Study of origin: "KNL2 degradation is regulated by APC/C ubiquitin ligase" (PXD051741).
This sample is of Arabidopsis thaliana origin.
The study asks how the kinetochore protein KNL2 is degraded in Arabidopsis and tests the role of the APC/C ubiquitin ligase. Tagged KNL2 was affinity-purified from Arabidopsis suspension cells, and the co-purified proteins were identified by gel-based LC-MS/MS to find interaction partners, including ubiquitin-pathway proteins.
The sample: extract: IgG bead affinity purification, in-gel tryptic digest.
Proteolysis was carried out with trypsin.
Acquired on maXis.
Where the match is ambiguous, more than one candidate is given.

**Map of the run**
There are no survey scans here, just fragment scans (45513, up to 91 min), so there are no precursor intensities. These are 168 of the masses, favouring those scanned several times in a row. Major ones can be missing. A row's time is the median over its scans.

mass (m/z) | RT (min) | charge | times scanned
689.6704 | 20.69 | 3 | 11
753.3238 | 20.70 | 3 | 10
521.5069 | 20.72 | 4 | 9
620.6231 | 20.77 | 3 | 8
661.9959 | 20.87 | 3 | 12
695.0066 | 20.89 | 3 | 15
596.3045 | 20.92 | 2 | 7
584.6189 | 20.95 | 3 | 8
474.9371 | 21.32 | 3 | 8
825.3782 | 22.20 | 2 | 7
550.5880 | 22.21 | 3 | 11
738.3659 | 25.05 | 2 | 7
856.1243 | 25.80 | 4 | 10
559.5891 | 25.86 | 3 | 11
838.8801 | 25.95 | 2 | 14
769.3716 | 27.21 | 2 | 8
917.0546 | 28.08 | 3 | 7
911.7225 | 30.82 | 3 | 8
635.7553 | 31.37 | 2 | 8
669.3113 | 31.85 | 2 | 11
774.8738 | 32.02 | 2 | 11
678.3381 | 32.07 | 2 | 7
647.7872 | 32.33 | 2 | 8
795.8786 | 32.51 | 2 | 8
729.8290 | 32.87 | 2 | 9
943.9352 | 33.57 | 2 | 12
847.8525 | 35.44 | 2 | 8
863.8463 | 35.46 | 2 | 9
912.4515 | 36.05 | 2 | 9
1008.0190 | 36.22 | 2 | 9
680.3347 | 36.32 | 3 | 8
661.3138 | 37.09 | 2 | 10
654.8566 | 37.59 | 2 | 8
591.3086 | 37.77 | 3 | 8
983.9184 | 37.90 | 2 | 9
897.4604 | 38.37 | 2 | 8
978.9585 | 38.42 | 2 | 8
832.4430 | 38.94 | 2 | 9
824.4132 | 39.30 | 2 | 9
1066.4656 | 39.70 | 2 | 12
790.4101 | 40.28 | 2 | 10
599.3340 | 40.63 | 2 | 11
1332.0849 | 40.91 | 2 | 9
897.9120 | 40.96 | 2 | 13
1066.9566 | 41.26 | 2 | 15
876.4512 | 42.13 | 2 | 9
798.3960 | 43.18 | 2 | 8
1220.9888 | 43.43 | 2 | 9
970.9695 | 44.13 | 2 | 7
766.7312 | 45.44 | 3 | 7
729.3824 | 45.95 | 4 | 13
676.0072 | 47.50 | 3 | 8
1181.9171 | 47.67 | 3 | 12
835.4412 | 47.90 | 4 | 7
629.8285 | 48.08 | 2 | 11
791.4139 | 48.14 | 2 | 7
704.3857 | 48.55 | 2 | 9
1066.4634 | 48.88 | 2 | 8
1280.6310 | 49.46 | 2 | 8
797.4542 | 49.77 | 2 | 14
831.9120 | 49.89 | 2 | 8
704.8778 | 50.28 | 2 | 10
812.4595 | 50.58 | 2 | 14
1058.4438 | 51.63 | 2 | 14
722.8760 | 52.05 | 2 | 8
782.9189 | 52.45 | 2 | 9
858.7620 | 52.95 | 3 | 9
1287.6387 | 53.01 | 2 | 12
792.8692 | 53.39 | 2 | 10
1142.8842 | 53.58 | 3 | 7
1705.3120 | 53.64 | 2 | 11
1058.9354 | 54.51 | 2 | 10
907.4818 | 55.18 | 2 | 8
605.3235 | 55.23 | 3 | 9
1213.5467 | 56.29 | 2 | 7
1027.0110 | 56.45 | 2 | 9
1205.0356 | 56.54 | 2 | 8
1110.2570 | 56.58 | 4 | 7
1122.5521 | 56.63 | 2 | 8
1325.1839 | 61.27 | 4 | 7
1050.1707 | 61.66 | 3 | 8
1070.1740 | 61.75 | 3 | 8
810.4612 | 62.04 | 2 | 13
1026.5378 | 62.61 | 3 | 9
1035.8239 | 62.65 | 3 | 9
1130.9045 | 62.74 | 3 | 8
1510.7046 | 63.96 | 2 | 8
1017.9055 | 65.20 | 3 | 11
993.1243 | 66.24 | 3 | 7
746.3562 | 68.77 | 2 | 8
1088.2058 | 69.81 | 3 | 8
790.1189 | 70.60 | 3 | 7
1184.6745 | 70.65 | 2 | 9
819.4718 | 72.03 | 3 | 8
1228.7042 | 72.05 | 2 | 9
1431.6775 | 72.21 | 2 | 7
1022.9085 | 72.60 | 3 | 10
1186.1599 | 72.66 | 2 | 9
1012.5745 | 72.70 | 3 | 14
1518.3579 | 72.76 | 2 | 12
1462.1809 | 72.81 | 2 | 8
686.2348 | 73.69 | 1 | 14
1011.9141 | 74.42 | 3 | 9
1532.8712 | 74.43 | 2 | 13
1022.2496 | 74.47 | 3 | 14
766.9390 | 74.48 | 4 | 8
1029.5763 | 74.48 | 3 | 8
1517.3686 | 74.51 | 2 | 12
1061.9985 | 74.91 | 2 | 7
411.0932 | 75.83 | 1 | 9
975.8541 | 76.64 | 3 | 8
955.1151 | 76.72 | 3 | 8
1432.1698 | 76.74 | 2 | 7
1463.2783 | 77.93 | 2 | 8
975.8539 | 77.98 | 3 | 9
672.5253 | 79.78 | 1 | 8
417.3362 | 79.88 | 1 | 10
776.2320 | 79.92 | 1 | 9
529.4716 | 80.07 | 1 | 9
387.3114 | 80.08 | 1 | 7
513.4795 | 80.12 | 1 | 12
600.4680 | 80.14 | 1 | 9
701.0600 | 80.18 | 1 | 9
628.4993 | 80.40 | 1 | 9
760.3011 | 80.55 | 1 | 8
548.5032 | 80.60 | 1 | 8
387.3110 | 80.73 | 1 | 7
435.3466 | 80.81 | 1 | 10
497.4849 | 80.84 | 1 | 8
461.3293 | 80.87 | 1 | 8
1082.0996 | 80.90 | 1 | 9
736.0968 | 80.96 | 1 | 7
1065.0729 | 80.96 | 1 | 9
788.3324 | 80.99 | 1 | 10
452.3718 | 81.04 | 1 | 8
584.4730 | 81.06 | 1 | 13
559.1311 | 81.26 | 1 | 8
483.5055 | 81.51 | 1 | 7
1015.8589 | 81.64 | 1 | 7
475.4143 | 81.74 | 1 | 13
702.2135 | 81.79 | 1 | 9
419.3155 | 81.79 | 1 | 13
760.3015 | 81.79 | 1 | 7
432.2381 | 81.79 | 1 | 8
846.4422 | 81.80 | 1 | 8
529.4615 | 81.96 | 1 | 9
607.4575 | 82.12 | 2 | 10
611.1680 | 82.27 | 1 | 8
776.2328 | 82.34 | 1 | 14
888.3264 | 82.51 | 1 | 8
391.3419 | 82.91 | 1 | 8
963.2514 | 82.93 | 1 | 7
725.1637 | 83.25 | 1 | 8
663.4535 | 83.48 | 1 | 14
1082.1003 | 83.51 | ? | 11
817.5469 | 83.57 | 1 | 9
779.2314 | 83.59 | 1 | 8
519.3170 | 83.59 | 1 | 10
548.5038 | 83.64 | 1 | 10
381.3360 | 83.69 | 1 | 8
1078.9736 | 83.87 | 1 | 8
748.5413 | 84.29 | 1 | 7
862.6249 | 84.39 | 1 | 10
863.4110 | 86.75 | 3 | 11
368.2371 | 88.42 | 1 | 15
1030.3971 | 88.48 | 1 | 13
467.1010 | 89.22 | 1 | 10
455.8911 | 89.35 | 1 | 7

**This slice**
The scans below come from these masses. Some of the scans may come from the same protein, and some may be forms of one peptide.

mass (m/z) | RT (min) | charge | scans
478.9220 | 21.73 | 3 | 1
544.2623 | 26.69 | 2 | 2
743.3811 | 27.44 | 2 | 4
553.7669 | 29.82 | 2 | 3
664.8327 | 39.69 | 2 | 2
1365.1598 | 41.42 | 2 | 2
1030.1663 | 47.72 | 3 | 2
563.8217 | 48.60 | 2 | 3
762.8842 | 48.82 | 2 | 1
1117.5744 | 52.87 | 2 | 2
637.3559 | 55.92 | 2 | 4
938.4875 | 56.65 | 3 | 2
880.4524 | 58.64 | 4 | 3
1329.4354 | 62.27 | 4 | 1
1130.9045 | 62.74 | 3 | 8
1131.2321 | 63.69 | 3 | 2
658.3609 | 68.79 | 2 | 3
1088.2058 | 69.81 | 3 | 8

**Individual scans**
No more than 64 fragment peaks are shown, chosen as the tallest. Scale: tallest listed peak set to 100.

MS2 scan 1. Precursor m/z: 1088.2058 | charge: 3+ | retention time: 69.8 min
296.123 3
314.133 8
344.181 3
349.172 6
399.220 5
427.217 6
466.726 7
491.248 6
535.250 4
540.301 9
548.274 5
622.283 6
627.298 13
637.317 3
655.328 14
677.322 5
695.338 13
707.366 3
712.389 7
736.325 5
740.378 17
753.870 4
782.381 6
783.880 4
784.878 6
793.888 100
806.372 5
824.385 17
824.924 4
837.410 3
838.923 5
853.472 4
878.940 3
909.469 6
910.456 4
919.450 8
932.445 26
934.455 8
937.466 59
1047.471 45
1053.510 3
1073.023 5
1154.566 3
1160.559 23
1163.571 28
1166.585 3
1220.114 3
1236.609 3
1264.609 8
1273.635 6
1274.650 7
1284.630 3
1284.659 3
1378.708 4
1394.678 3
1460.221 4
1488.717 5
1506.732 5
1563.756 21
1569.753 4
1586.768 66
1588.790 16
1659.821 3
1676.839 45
Fragment ions: 349.17 is y3 | 535.25 is y4 | 622.28 is y5 | 736.33 is y6 | 932.45 is y8 | 466.73 is y8++ | 1047.47 is y9 | 1160.56 is y10 | 1273.64 is y11 | 637.32 is y11++ | 1586.77 is y14 | 793.89 is y14++ | 878.94 is y16++ | 1163.57 is y21++ | 1220.11 is y22++ | 1284.63 is y23++ | 1460.22 is y26++ | 344.18 is b3 | 491.25 is b4 | 548.27 is b5 | 695.34 is b6 | 824.39 is b7 | 937.47 is b8 | 1264.61 is b11 | 1506.73 is b13 | 1563.76 is b14 | 1676.84 is b15 | 1569.75 is y14-NH3 | 784.88 is y14-H2O++ | 934.46 is y17-H2O++ | 1154.57 is y21-H2O++ | 677.32 is b6-H2O | 806.37 is b7-H2O | 919.45 is b8-H2O | 1488.72 is b13-H2O | 909.47 is a8 | 1236.61 is a11 | 296.12 is int(PSE-H2O) | 314.13 is int(PSE) | 427.22 is int(IPSE) | 540.30 is int(PSEIL) | 627.30 is int(PTEIEG) | 655.33 is int(PSEILD)
Candidates, best first:
  TEIFGFEIPTEIEGIPSEILDPVNSWSDK: 99%

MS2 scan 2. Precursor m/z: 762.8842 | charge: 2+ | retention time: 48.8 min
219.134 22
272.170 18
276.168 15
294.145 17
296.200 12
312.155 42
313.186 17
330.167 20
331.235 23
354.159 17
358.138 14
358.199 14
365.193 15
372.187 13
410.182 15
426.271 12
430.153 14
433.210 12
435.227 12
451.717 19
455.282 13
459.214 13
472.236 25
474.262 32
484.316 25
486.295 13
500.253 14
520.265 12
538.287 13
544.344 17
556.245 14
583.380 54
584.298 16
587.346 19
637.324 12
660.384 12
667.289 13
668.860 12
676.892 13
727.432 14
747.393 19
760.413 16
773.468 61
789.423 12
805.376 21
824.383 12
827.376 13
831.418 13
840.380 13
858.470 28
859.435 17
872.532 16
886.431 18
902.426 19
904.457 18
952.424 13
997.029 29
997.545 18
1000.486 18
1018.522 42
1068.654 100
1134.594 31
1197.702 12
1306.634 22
Fragment ions: 219.13 is y2 | 667.29 is y6 | 484.32 is b4 | 583.38 is b5 | 727.43 is b7 | 858.47 is b8 | 1134.59 is b10 | 1306.63 is b12
Candidates, best first:
  KLELVGSMFEDGSL: 90%

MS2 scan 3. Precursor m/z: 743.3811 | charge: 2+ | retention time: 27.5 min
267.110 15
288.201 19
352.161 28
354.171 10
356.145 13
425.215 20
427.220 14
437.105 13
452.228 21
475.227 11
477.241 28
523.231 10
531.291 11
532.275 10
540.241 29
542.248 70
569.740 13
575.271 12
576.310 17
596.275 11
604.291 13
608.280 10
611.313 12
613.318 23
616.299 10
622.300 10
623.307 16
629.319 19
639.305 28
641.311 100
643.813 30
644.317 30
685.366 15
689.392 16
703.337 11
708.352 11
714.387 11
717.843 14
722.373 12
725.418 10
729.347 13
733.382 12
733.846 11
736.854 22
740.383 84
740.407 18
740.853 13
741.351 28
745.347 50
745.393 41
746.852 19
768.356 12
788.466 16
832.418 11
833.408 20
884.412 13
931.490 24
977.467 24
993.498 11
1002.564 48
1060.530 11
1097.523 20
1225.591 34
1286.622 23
Fragment ions: 288.20 is y2 | 531.29 is y5 | 832.42 is y8 | 931.49 is y9 | 1060.53 is y10 | 1286.62 is y12 | 643.81 is y12++ | 644.32 is y12++ 13C
Candidates, best first:
  AKPEEVDSVGADLR: 90%

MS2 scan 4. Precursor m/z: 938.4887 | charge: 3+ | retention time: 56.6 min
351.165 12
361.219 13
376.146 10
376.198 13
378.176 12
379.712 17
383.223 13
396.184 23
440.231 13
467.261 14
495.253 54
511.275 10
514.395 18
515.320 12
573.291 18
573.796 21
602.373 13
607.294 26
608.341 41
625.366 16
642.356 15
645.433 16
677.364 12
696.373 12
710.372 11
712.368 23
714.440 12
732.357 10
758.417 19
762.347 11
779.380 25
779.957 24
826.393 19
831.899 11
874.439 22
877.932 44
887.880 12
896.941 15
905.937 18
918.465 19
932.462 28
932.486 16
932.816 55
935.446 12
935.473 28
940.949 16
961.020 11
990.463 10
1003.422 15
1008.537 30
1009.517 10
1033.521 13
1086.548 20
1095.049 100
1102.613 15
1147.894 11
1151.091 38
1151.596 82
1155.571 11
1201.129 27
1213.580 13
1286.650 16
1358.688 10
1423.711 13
Fragment ions: 1213.58 is y10 | 607.29 is y10++ | 1423.71 is y12 | 712.37 is y12++ | 1095.05 is y18++ | 1151.60 is y19++ | 1201.13 is y20++ | 1286.65 is y22++ | 625.37 is b6 | 1086.55 is y18-NH3++ | 396.18 is b4-NH3 | 495.25 is b5-NH3 | 608.34 is b6-NH3 | 918.47 is b8-NH3 | 932.49 is prec-H2O+++ | 932.82 is prec-NH3+++
Candidates, best first:
  QLGNVIFYDLNLPLPLWHSSEETK: 90%

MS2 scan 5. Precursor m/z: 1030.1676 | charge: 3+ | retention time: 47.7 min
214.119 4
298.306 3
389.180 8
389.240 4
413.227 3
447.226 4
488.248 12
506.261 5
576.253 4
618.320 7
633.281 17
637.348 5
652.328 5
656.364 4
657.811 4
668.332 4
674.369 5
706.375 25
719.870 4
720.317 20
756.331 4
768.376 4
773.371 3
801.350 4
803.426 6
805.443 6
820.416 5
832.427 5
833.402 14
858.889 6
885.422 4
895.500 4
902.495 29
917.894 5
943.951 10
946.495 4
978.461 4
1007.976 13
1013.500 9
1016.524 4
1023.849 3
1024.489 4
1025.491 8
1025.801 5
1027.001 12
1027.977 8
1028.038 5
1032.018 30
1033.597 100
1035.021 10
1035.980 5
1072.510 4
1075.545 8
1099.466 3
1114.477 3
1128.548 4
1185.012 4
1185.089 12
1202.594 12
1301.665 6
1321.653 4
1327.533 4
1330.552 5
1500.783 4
Fragment ions: -
Candidates, best first: not identified

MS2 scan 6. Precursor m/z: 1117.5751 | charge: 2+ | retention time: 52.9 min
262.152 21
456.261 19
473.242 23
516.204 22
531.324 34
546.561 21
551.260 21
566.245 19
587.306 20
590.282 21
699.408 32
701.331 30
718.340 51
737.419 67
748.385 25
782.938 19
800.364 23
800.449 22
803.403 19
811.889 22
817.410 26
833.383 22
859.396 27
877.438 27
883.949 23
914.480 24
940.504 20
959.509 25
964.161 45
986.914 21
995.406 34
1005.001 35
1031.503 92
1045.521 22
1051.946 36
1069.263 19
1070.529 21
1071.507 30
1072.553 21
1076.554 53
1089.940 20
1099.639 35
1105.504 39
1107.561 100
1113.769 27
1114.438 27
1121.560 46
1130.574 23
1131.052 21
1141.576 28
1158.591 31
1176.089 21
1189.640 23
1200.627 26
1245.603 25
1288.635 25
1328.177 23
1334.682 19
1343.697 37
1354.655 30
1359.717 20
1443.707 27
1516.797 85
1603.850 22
Fragment ions: 531.32 is y5 | 1076.55 is y10 | 1189.64 is y11 | 1516.80 is y14 | 1603.85 is y15 | 473.24 is b4 | 718.34 is b7 | 914.48 is b9 | 1045.52 is b10 | 1158.59 is b11 | 1245.60 is b12
Candidates, best first:
  LLMDGTSPVMLSTLEDGTVVR: 90%

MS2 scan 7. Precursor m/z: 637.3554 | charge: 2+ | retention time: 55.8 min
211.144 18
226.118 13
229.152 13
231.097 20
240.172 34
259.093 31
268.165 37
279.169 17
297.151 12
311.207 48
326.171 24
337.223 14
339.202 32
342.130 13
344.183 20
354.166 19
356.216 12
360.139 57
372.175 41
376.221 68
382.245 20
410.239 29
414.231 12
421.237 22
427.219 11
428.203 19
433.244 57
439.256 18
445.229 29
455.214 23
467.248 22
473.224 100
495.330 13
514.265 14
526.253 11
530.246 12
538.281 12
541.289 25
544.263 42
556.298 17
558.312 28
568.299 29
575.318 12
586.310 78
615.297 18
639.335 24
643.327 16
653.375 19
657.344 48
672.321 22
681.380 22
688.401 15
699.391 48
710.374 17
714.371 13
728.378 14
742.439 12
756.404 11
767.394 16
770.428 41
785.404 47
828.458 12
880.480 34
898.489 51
Fragment ions: 279.17 is y2 | 376.22 is y3 | 433.24 is y4 | 575.32 is y6 | 688.40 is y7 | 344.18 is b3 | 473.22 is b4 | 586.31 is b5 | 699.39 is b6 | 770.43 is b7 | 898.49 is b9 | 326.17 is b3-H2O | 455.21 is b4-H2O | 568.30 is b5-H2O | 681.38 is b6-H2O | 880.48 is b9-H2O | 445.23 is a4 | 558.31 is a5 | 226.12 is int(AGP) | 268.17 is int(GPI) | 339.20 is int(AGPI) | 342.13 is int(TEE-H2O) | 354.17 is int(EEI-H2O) | 356.22 is int(EIL) | 360.14 is int(TEE) | 372.18 is int(EEI)
Candidates, best first:
  LTEEILAAGPIF: 99%

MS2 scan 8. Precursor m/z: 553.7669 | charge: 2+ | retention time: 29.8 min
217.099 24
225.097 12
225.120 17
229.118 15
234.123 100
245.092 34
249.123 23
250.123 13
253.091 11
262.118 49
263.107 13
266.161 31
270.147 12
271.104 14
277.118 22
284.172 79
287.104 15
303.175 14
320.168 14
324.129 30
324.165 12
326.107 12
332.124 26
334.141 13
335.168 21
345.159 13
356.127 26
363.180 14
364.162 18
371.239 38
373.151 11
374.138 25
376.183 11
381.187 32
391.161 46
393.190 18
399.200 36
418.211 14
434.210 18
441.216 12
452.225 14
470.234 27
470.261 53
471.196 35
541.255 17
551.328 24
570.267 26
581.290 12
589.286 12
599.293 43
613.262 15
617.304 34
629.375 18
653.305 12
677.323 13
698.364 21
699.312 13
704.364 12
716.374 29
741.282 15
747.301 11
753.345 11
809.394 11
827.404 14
Fragment ions: 284.17 is y2 | 399.20 is y3 | 470.23 is y4 | 617.30 is y5 | 716.37 is y6 | 262.12 is b2 | 391.16 is b3 | 266.16 is y2-H2O | 381.19 is y3-H2O | 452.23 is y4-H2O | 827.40 is y7-H2O | 245.09 is b2-NH3 | 373.15 is b3-H2O | 374.14 is b3-NH3 | 234.12 is a2 | 324.13 is int(AN(deam)H) | 334.14 is int(FAN(deam)) | 471.20 is int(FAN(deam)H)
Candidates, best first:
  NFEVFAN(deam)HK: 99%

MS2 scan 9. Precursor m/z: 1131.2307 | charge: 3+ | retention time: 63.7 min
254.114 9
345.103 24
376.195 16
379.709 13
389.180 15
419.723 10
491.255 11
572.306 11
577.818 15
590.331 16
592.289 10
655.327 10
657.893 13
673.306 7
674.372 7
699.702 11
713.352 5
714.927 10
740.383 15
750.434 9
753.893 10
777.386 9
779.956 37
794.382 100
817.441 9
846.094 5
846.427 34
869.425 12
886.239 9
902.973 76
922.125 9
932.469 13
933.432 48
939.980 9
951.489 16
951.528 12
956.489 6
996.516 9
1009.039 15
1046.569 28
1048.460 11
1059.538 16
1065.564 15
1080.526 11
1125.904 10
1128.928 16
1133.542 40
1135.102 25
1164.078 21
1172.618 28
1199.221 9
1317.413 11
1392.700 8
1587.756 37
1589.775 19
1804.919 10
Fragment ions: 933.43 is y8 | 1048.46 is y9 | 1587.76 is y14 | 794.38 is y14++ | 1164.08 is y21++ | 1065.56 is b9 | 1392.70 is b12 | 846.43 is b15++ | 902.97 is b16++ | 951.49 is b17++ | 1059.54 is b19++ | 1172.62 is b21++ | 655.33 is int(PSEILD)
Candidates, best first:
  KTEIFGFEIPTEIEGIPSEILDPVN(deam)SWSDK: 35%
  something unlisted: 65%

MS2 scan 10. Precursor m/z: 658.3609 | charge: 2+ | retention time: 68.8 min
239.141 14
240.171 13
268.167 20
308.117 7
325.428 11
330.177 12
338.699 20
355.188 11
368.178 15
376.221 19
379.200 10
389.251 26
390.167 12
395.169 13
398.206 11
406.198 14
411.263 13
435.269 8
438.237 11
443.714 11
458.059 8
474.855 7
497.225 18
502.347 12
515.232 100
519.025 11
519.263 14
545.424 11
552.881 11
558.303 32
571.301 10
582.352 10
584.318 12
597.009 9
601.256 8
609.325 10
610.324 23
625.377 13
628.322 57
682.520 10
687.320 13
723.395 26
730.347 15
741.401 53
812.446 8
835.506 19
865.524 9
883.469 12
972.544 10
Compared with scan 7, the neutral mass is about 42.01 Da heavier. Recurring here: that scan's y3. Moved by the same mass: that scan's b4 to 515.23, b5 to 628.32, b6 to 741.40, b7 to 812.45.
Fragment ions: 376.22 is y3 | 515.23 is b4 | 628.32 is b5 | 741.40 is b6 | 812.45 is b7 | 883.47 is b8 | 239.14 is b2-H2O | 368.18 is b3-H2O | 497.23 is b4-H2O | 723.40 is b6-H2O | 268.17 is int(GPI)
Candidates, best first:
  (ac)-LTEEILAAGPIF: 90%

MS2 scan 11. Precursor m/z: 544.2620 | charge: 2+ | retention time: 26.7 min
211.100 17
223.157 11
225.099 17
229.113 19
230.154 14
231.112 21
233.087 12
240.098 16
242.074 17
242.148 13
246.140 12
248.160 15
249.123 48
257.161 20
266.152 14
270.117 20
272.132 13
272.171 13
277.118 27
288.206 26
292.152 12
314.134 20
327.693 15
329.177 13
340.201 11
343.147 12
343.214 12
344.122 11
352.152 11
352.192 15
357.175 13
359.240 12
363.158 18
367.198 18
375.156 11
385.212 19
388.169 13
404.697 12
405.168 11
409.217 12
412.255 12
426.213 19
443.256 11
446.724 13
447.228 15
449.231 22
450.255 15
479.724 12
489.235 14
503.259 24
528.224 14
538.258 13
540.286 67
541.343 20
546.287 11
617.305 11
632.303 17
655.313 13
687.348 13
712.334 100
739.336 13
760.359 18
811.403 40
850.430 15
Fragment ions: 272.17 is y2 | 540.29 is y6 | 655.31 is y7 | 712.33 is y8 | 811.40 is y9 | 277.12 is b2 | 352.19 is y3-NH3 | 409.22 is y4-NH3 | 249.12 is a2
Candidates, best first:
  EFVGDGGGPPR: 99%

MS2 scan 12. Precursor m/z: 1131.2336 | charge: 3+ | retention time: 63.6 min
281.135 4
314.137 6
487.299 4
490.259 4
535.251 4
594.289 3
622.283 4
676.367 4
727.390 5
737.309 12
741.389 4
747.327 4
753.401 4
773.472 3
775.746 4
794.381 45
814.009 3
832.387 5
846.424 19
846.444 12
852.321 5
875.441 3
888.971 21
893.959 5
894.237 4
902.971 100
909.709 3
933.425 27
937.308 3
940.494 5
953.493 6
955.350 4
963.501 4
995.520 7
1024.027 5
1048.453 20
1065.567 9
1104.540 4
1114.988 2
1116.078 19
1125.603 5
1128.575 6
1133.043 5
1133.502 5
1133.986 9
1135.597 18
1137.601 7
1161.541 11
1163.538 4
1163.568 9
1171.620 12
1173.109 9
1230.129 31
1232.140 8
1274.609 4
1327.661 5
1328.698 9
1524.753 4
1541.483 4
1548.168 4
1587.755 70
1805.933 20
Fragment ions: 535.25 is y4 | 622.28 is y5 | 737.31 is y6 | 933.43 is y8 | 1048.45 is y9 | 1161.54 is y10 | 1587.76 is y14 | 794.38 is y14++ | 676.37 is b6 | 1065.57 is b9 | 753.40 is b13++ | 846.42 is b15++ | 902.97 is b16++ | 1116.08 is b20++ | 1230.13 is b22++ | 893.96 is b16-H2O++ | 314.14 is int(PSE)
Candidates, best first:
  KTEIFGFEIPTEIEGIPSEILDPVN(deam)SWSDK: 90%

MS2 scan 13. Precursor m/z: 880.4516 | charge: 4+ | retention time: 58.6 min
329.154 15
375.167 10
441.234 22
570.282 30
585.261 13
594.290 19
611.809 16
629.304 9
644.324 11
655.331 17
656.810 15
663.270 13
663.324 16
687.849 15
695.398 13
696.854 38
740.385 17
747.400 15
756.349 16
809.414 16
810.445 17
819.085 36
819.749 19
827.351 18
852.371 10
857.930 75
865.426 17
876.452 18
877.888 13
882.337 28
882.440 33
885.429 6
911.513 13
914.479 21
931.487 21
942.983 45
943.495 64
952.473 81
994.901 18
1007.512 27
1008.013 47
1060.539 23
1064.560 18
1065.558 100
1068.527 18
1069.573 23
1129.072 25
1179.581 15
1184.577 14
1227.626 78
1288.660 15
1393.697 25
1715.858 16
Relative to scan 12, this peptide measures about 127.10 Da heavier. Shared peaks include that scan's b9. Moved by the same mass, divided by the ion's charge: scan 12's y8 to 1060.54 (y9 here), y10 to 1288.66 (y11 here), y14++ to 857.93 (y15++ here).
Fragment ions: 1060.54 is y9 | 1288.66 is y11 | 809.41 is y14++ | 857.93 is y15++ | 914.48 is y16++ | 942.98 is y17++ | 1007.51 is y18++ | 1227.63 is y22++ | 952.47 is b8 | 1065.56 is b9 | 696.85 is b12++ | 687.85 is b12-H2O++ | 441.23 is int(EIPT) | 655.33 is int(PSEILD) | 1008.01 is y18++ 13C
Candidates, best first:
  KTEIFGFEIPTEIEGIPSEILDPVNSWSDKK: 90%

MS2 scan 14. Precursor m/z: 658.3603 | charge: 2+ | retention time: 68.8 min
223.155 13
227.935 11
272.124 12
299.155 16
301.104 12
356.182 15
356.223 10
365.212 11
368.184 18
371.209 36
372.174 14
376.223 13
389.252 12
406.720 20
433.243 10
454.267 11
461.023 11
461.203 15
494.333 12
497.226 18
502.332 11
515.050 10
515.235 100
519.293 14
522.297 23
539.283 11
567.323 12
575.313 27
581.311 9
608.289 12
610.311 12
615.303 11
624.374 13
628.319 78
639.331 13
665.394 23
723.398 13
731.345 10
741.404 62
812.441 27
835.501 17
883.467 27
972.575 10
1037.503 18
Same precursor as scan 10 and at about the same time. Recurring here: that scan's b4, b5, b6, b7, b8 and y3.
Fragment ions: 376.22 is y3 | 433.24 is y4 | 575.31 is y6 | 515.24 is b4 | 628.32 is b5 | 741.40 is b6 | 812.44 is b7 | 883.47 is b8 | 368.18 is b3-H2O | 497.23 is b4-H2O | 610.31 is b5-H2O | 723.40 is b6-H2O | 372.17 is int(EEI)
Candidates, best first:
  (ac)-LTEEILAAGPIF: 85%
  something unlisted: 15%

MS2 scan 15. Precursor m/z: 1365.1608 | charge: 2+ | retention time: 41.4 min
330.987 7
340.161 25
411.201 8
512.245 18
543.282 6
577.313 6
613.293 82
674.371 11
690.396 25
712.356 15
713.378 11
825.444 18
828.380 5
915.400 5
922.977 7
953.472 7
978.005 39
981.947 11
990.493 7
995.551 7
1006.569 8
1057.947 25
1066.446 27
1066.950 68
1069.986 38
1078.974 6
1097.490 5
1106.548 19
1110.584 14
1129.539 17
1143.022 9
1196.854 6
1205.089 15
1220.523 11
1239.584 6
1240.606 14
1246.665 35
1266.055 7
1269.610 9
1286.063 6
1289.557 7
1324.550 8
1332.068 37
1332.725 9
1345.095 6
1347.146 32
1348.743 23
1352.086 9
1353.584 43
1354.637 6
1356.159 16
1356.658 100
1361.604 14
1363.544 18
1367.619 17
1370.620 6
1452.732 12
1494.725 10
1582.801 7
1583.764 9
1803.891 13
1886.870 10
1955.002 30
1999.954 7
Fragment ions: -
Candidates, best first: unassigned

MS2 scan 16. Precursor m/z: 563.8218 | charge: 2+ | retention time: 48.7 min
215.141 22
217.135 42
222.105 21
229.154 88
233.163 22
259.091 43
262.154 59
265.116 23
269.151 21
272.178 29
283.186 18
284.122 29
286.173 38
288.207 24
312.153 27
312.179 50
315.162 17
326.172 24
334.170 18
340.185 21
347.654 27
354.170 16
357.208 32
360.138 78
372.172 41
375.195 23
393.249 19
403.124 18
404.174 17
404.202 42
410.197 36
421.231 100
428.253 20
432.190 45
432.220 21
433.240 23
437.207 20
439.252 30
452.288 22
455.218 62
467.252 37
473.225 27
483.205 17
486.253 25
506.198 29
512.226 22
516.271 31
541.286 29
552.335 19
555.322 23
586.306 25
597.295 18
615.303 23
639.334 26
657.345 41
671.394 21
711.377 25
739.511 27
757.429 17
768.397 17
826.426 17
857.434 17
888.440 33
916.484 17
Relative to scan 7, the neutral mass is about 147.07 Da lighter. Recurring here: that scan's b4 and b5. Moved by the same mass: scan 7's y3 to 229.15 (y2 here), y4 to 286.17 (y3 here), y6 to 428.25 (y5 here).
Fragment ions: 229.15 is y2 | 286.17 is y3 | 357.21 is y4 | 428.25 is y5 | 215.14 is b2 | 473.23 is b4 | 586.31 is b5 | 326.17 is b3-H2O | 455.22 is b4-H2O
Candidates, best first:
  LTEEILAAGPI: 99%

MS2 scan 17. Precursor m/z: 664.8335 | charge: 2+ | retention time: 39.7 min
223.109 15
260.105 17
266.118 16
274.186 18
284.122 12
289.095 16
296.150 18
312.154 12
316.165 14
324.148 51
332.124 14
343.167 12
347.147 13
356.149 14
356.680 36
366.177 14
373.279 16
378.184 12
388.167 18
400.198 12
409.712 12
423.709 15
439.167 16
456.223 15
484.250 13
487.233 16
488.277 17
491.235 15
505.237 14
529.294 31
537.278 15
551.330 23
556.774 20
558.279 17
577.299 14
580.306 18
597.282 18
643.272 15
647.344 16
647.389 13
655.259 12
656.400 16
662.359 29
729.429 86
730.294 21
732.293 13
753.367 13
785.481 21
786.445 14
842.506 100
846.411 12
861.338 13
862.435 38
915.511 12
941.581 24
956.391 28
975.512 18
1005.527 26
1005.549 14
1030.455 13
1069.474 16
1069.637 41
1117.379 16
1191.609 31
Fragment ions: 373.28 is y3 | 656.40 is y6 | 1005.53 is y9 | 1191.61 is y10 | 324.15 is b2 | 439.17 is b3 | 730.29 is b6 | 956.39 is b8 | 1069.47 is b9 | 655.26 is b5-H2O | 296.15 is a2
Candidates, best first:
  HWDFSGPELLK: 99%

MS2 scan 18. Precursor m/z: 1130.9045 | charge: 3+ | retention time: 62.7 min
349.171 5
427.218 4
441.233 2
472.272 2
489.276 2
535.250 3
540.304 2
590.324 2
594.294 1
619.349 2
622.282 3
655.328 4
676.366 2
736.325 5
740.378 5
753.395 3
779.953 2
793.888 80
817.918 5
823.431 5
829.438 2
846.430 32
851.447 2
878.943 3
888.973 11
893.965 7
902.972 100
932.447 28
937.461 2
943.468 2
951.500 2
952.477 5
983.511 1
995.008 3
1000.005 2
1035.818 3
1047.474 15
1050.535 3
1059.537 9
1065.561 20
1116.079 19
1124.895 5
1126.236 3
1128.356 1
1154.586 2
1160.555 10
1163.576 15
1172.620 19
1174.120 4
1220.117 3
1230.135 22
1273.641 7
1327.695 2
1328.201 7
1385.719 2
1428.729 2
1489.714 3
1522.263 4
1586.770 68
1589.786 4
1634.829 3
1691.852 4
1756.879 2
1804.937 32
Compared with scan 12, this peptide measures about 0.99 Da lighter. The peaks in common include scan 12's b9, b13++, b15++, b16++, b20++, b22++, y4 and y5. Shifted by that mass: scan 12's y6 to 736.33, y8 to 932.45, y9 to 1047.47, y10 to 1160.56, y14 to 1586.77.
Fragment ions: 349.17 is y3 | 535.25 is y4 | 622.28 is y5 | 736.33 is y6 | 932.45 is y8 | 1047.47 is y9 | 1160.56 is y10 | 1273.64 is y11 | 1489.71 is y13 | 1586.77 is y14 | 793.89 is y14++ | 1756.88 is y16 | 878.94 is y16++ | 943.47 is y17++ | 1000.01 is y18++ | 1163.58 is y21++ | 1220.12 is y22++ | 472.27 is b4 | 619.35 is b5 | 676.37 is b6 | 823.43 is b7 | 952.48 is b8 | 1065.56 is b9 | 753.40 is b13++ | 1634.83 is b14 | 817.92 is b14++ | 1691.85 is b15 | 846.43 is b15++ | 1804.94 is b16 | 902.97 is b16++ | 951.50 is b17++ | 995.01 is b18++ | 1059.54 is b19++ | 1116.08 is b20++ | 1172.62 is b21++ | 1230.14 is b22++ | 1328.20 is b24++ | 1428.73 is b26++ | 893.97 is b16-H2O++ | 1050.54 is b19-H2O++ | 1124.90 is prec-H2O+++ | 427.22 is int(IPSE) | 441.23 is int(EIPT) | 540.30 is int(PSEIL) | 655.33 is int(PSEILD)
Candidates, best first:
  KTEIFGFEIPTEIEGIPSEILDPVNSWSDK: 99%

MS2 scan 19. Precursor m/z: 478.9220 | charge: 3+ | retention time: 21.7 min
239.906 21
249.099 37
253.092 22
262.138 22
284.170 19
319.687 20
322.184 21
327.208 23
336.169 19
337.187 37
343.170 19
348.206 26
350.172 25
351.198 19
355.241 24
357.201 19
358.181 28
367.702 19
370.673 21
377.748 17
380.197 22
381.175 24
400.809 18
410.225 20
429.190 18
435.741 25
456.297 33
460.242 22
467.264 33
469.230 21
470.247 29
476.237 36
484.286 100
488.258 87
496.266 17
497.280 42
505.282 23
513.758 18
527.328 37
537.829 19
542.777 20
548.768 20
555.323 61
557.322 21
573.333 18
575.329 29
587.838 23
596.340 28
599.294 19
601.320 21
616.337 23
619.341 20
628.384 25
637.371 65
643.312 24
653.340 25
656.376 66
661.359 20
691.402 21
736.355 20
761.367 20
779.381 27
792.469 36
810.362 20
Fragment ions: 351.20 is y3 | 488.26 is y4 | 779.38 is y6 | 476.24 is y8++ | 355.24 is b3 | 484.29 is b4 | 555.32 is b5 | 656.38 is b6 | 410.23 is b7++ | 542.78 is b9++ | 470.25 is y4-H2O | 599.29 is y5-NH3 | 467.26 is b4-NH3 | 319.69 is b6-H2O++ | 527.33 is a5
Candidates, best first:
  RVVEATYQHFGK: 99%

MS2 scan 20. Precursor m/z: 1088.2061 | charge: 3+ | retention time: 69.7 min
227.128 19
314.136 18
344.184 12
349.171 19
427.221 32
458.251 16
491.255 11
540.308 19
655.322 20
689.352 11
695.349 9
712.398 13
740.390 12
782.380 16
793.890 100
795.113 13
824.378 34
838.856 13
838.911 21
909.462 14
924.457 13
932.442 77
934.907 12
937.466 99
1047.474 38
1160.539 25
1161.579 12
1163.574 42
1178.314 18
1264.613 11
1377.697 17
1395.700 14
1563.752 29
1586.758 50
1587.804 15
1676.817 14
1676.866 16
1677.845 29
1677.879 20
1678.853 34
Same precursor as scan 1 and at about the same time. The peaks in common include scan 1's b15, y3, y8, y9, y10, y14, y14++ and y21++.
Fragment ions: 349.17 is y3 | 932.44 is y8 | 1047.47 is y9 | 1160.54 is y10 | 1586.76 is y14 | 793.89 is y14++ | 1163.57 is y21++ | 344.18 is b3 | 491.26 is b4 | 695.35 is b6 | 824.38 is b7 | 937.47 is b8 | 1264.61 is b11 | 1377.70 is b12 | 1563.75 is b14 | 1676.87 is b15 | 314.14 is int(PSE) | 427.22 is int(IPSE) | 1677.88 is b15 13C
Candidates, best first:
  TEIFGFEIPTEIEGIPSEILDPVNSWSDK: 90%

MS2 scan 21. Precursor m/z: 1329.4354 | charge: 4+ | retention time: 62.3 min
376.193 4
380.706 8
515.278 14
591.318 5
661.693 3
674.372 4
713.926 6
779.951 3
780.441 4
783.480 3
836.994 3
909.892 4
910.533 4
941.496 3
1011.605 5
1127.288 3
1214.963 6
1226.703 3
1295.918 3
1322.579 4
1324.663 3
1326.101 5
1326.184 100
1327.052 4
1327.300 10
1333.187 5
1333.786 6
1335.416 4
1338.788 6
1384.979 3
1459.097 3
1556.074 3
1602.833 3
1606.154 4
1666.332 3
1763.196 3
Fragment ions: -
Candidates, best first: unassigned

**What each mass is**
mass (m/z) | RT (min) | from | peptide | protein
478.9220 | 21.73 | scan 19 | RVVEATYQHFGK | 2,4-dienoyl-CoA reductase [(3E)-enoyl-CoA-producing] (A0A178V7H2)
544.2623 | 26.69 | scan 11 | EFVGDGGGPPR | PES2
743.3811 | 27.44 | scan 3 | AKPEEVDSVGADLR | TBCC domain-containing protein 1 (A0A7G2ESB1)
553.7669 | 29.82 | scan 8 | NFEVFAN(deam)HK | PCK1
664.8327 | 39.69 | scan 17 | HWDFSGPELLK | Uncharacterized protein At2g18900 (O64620)
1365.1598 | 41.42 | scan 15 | unknown | -
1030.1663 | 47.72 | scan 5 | unknown | -
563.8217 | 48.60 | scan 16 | LTEEILAAGPI | PCK1
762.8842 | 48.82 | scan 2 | KLELVGSMFEDGSL | FLN2
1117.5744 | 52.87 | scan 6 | LLMDGTSPVMLSTLEDGTVVR | PES2
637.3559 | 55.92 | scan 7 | LTEEILAAGPIF | PCK1
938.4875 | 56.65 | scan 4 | QLGNVIFYDLNLPLPLWHSSEETK | FLN2
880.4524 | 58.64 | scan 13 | KTEIFGFEIPTEIEGIPSEILDPVNSWSDKK | PCK1
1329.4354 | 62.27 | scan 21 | unknown | -
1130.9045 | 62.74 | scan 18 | KTEIFGFEIPTEIEGIPSEILDPVNSWSDK | PCK1
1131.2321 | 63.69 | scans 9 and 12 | KTEIFGFEIPTEIEGIPSEILDPVN(deam)SWSDK | PCK1
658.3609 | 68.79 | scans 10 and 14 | (ac)-LTEEILAAGPIF | PCK1
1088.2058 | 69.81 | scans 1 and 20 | TEIFGFEIPTEIEGIPSEILDPVNSWSDK | PCK1

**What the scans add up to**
- Scans 1, 7, 8, 10, 12, 13, 14, 16, 18 and 20: 6 peptides of Phosphoenolpyruvate carboxykinase (ATP) 1 (PCK1, Q9T074). These scans cover residues 599-629, 645-653 and 660-671 of its 671 residues. Scan 9 may belong here too.
- Scans 2 and 4: 2 peptides of Fructokinase-like 2, chloroplastic (FLN2, F4I0K2). These scans cover residues 372-395 and 601-614 of its 614 residues.
- Scans 6 and 11: 2 peptides of Phytyl ester synthase 2, chloroplastic (PES2, Q9LW26). These scans cover residues 96-106 and 414-434 of its 701 residues.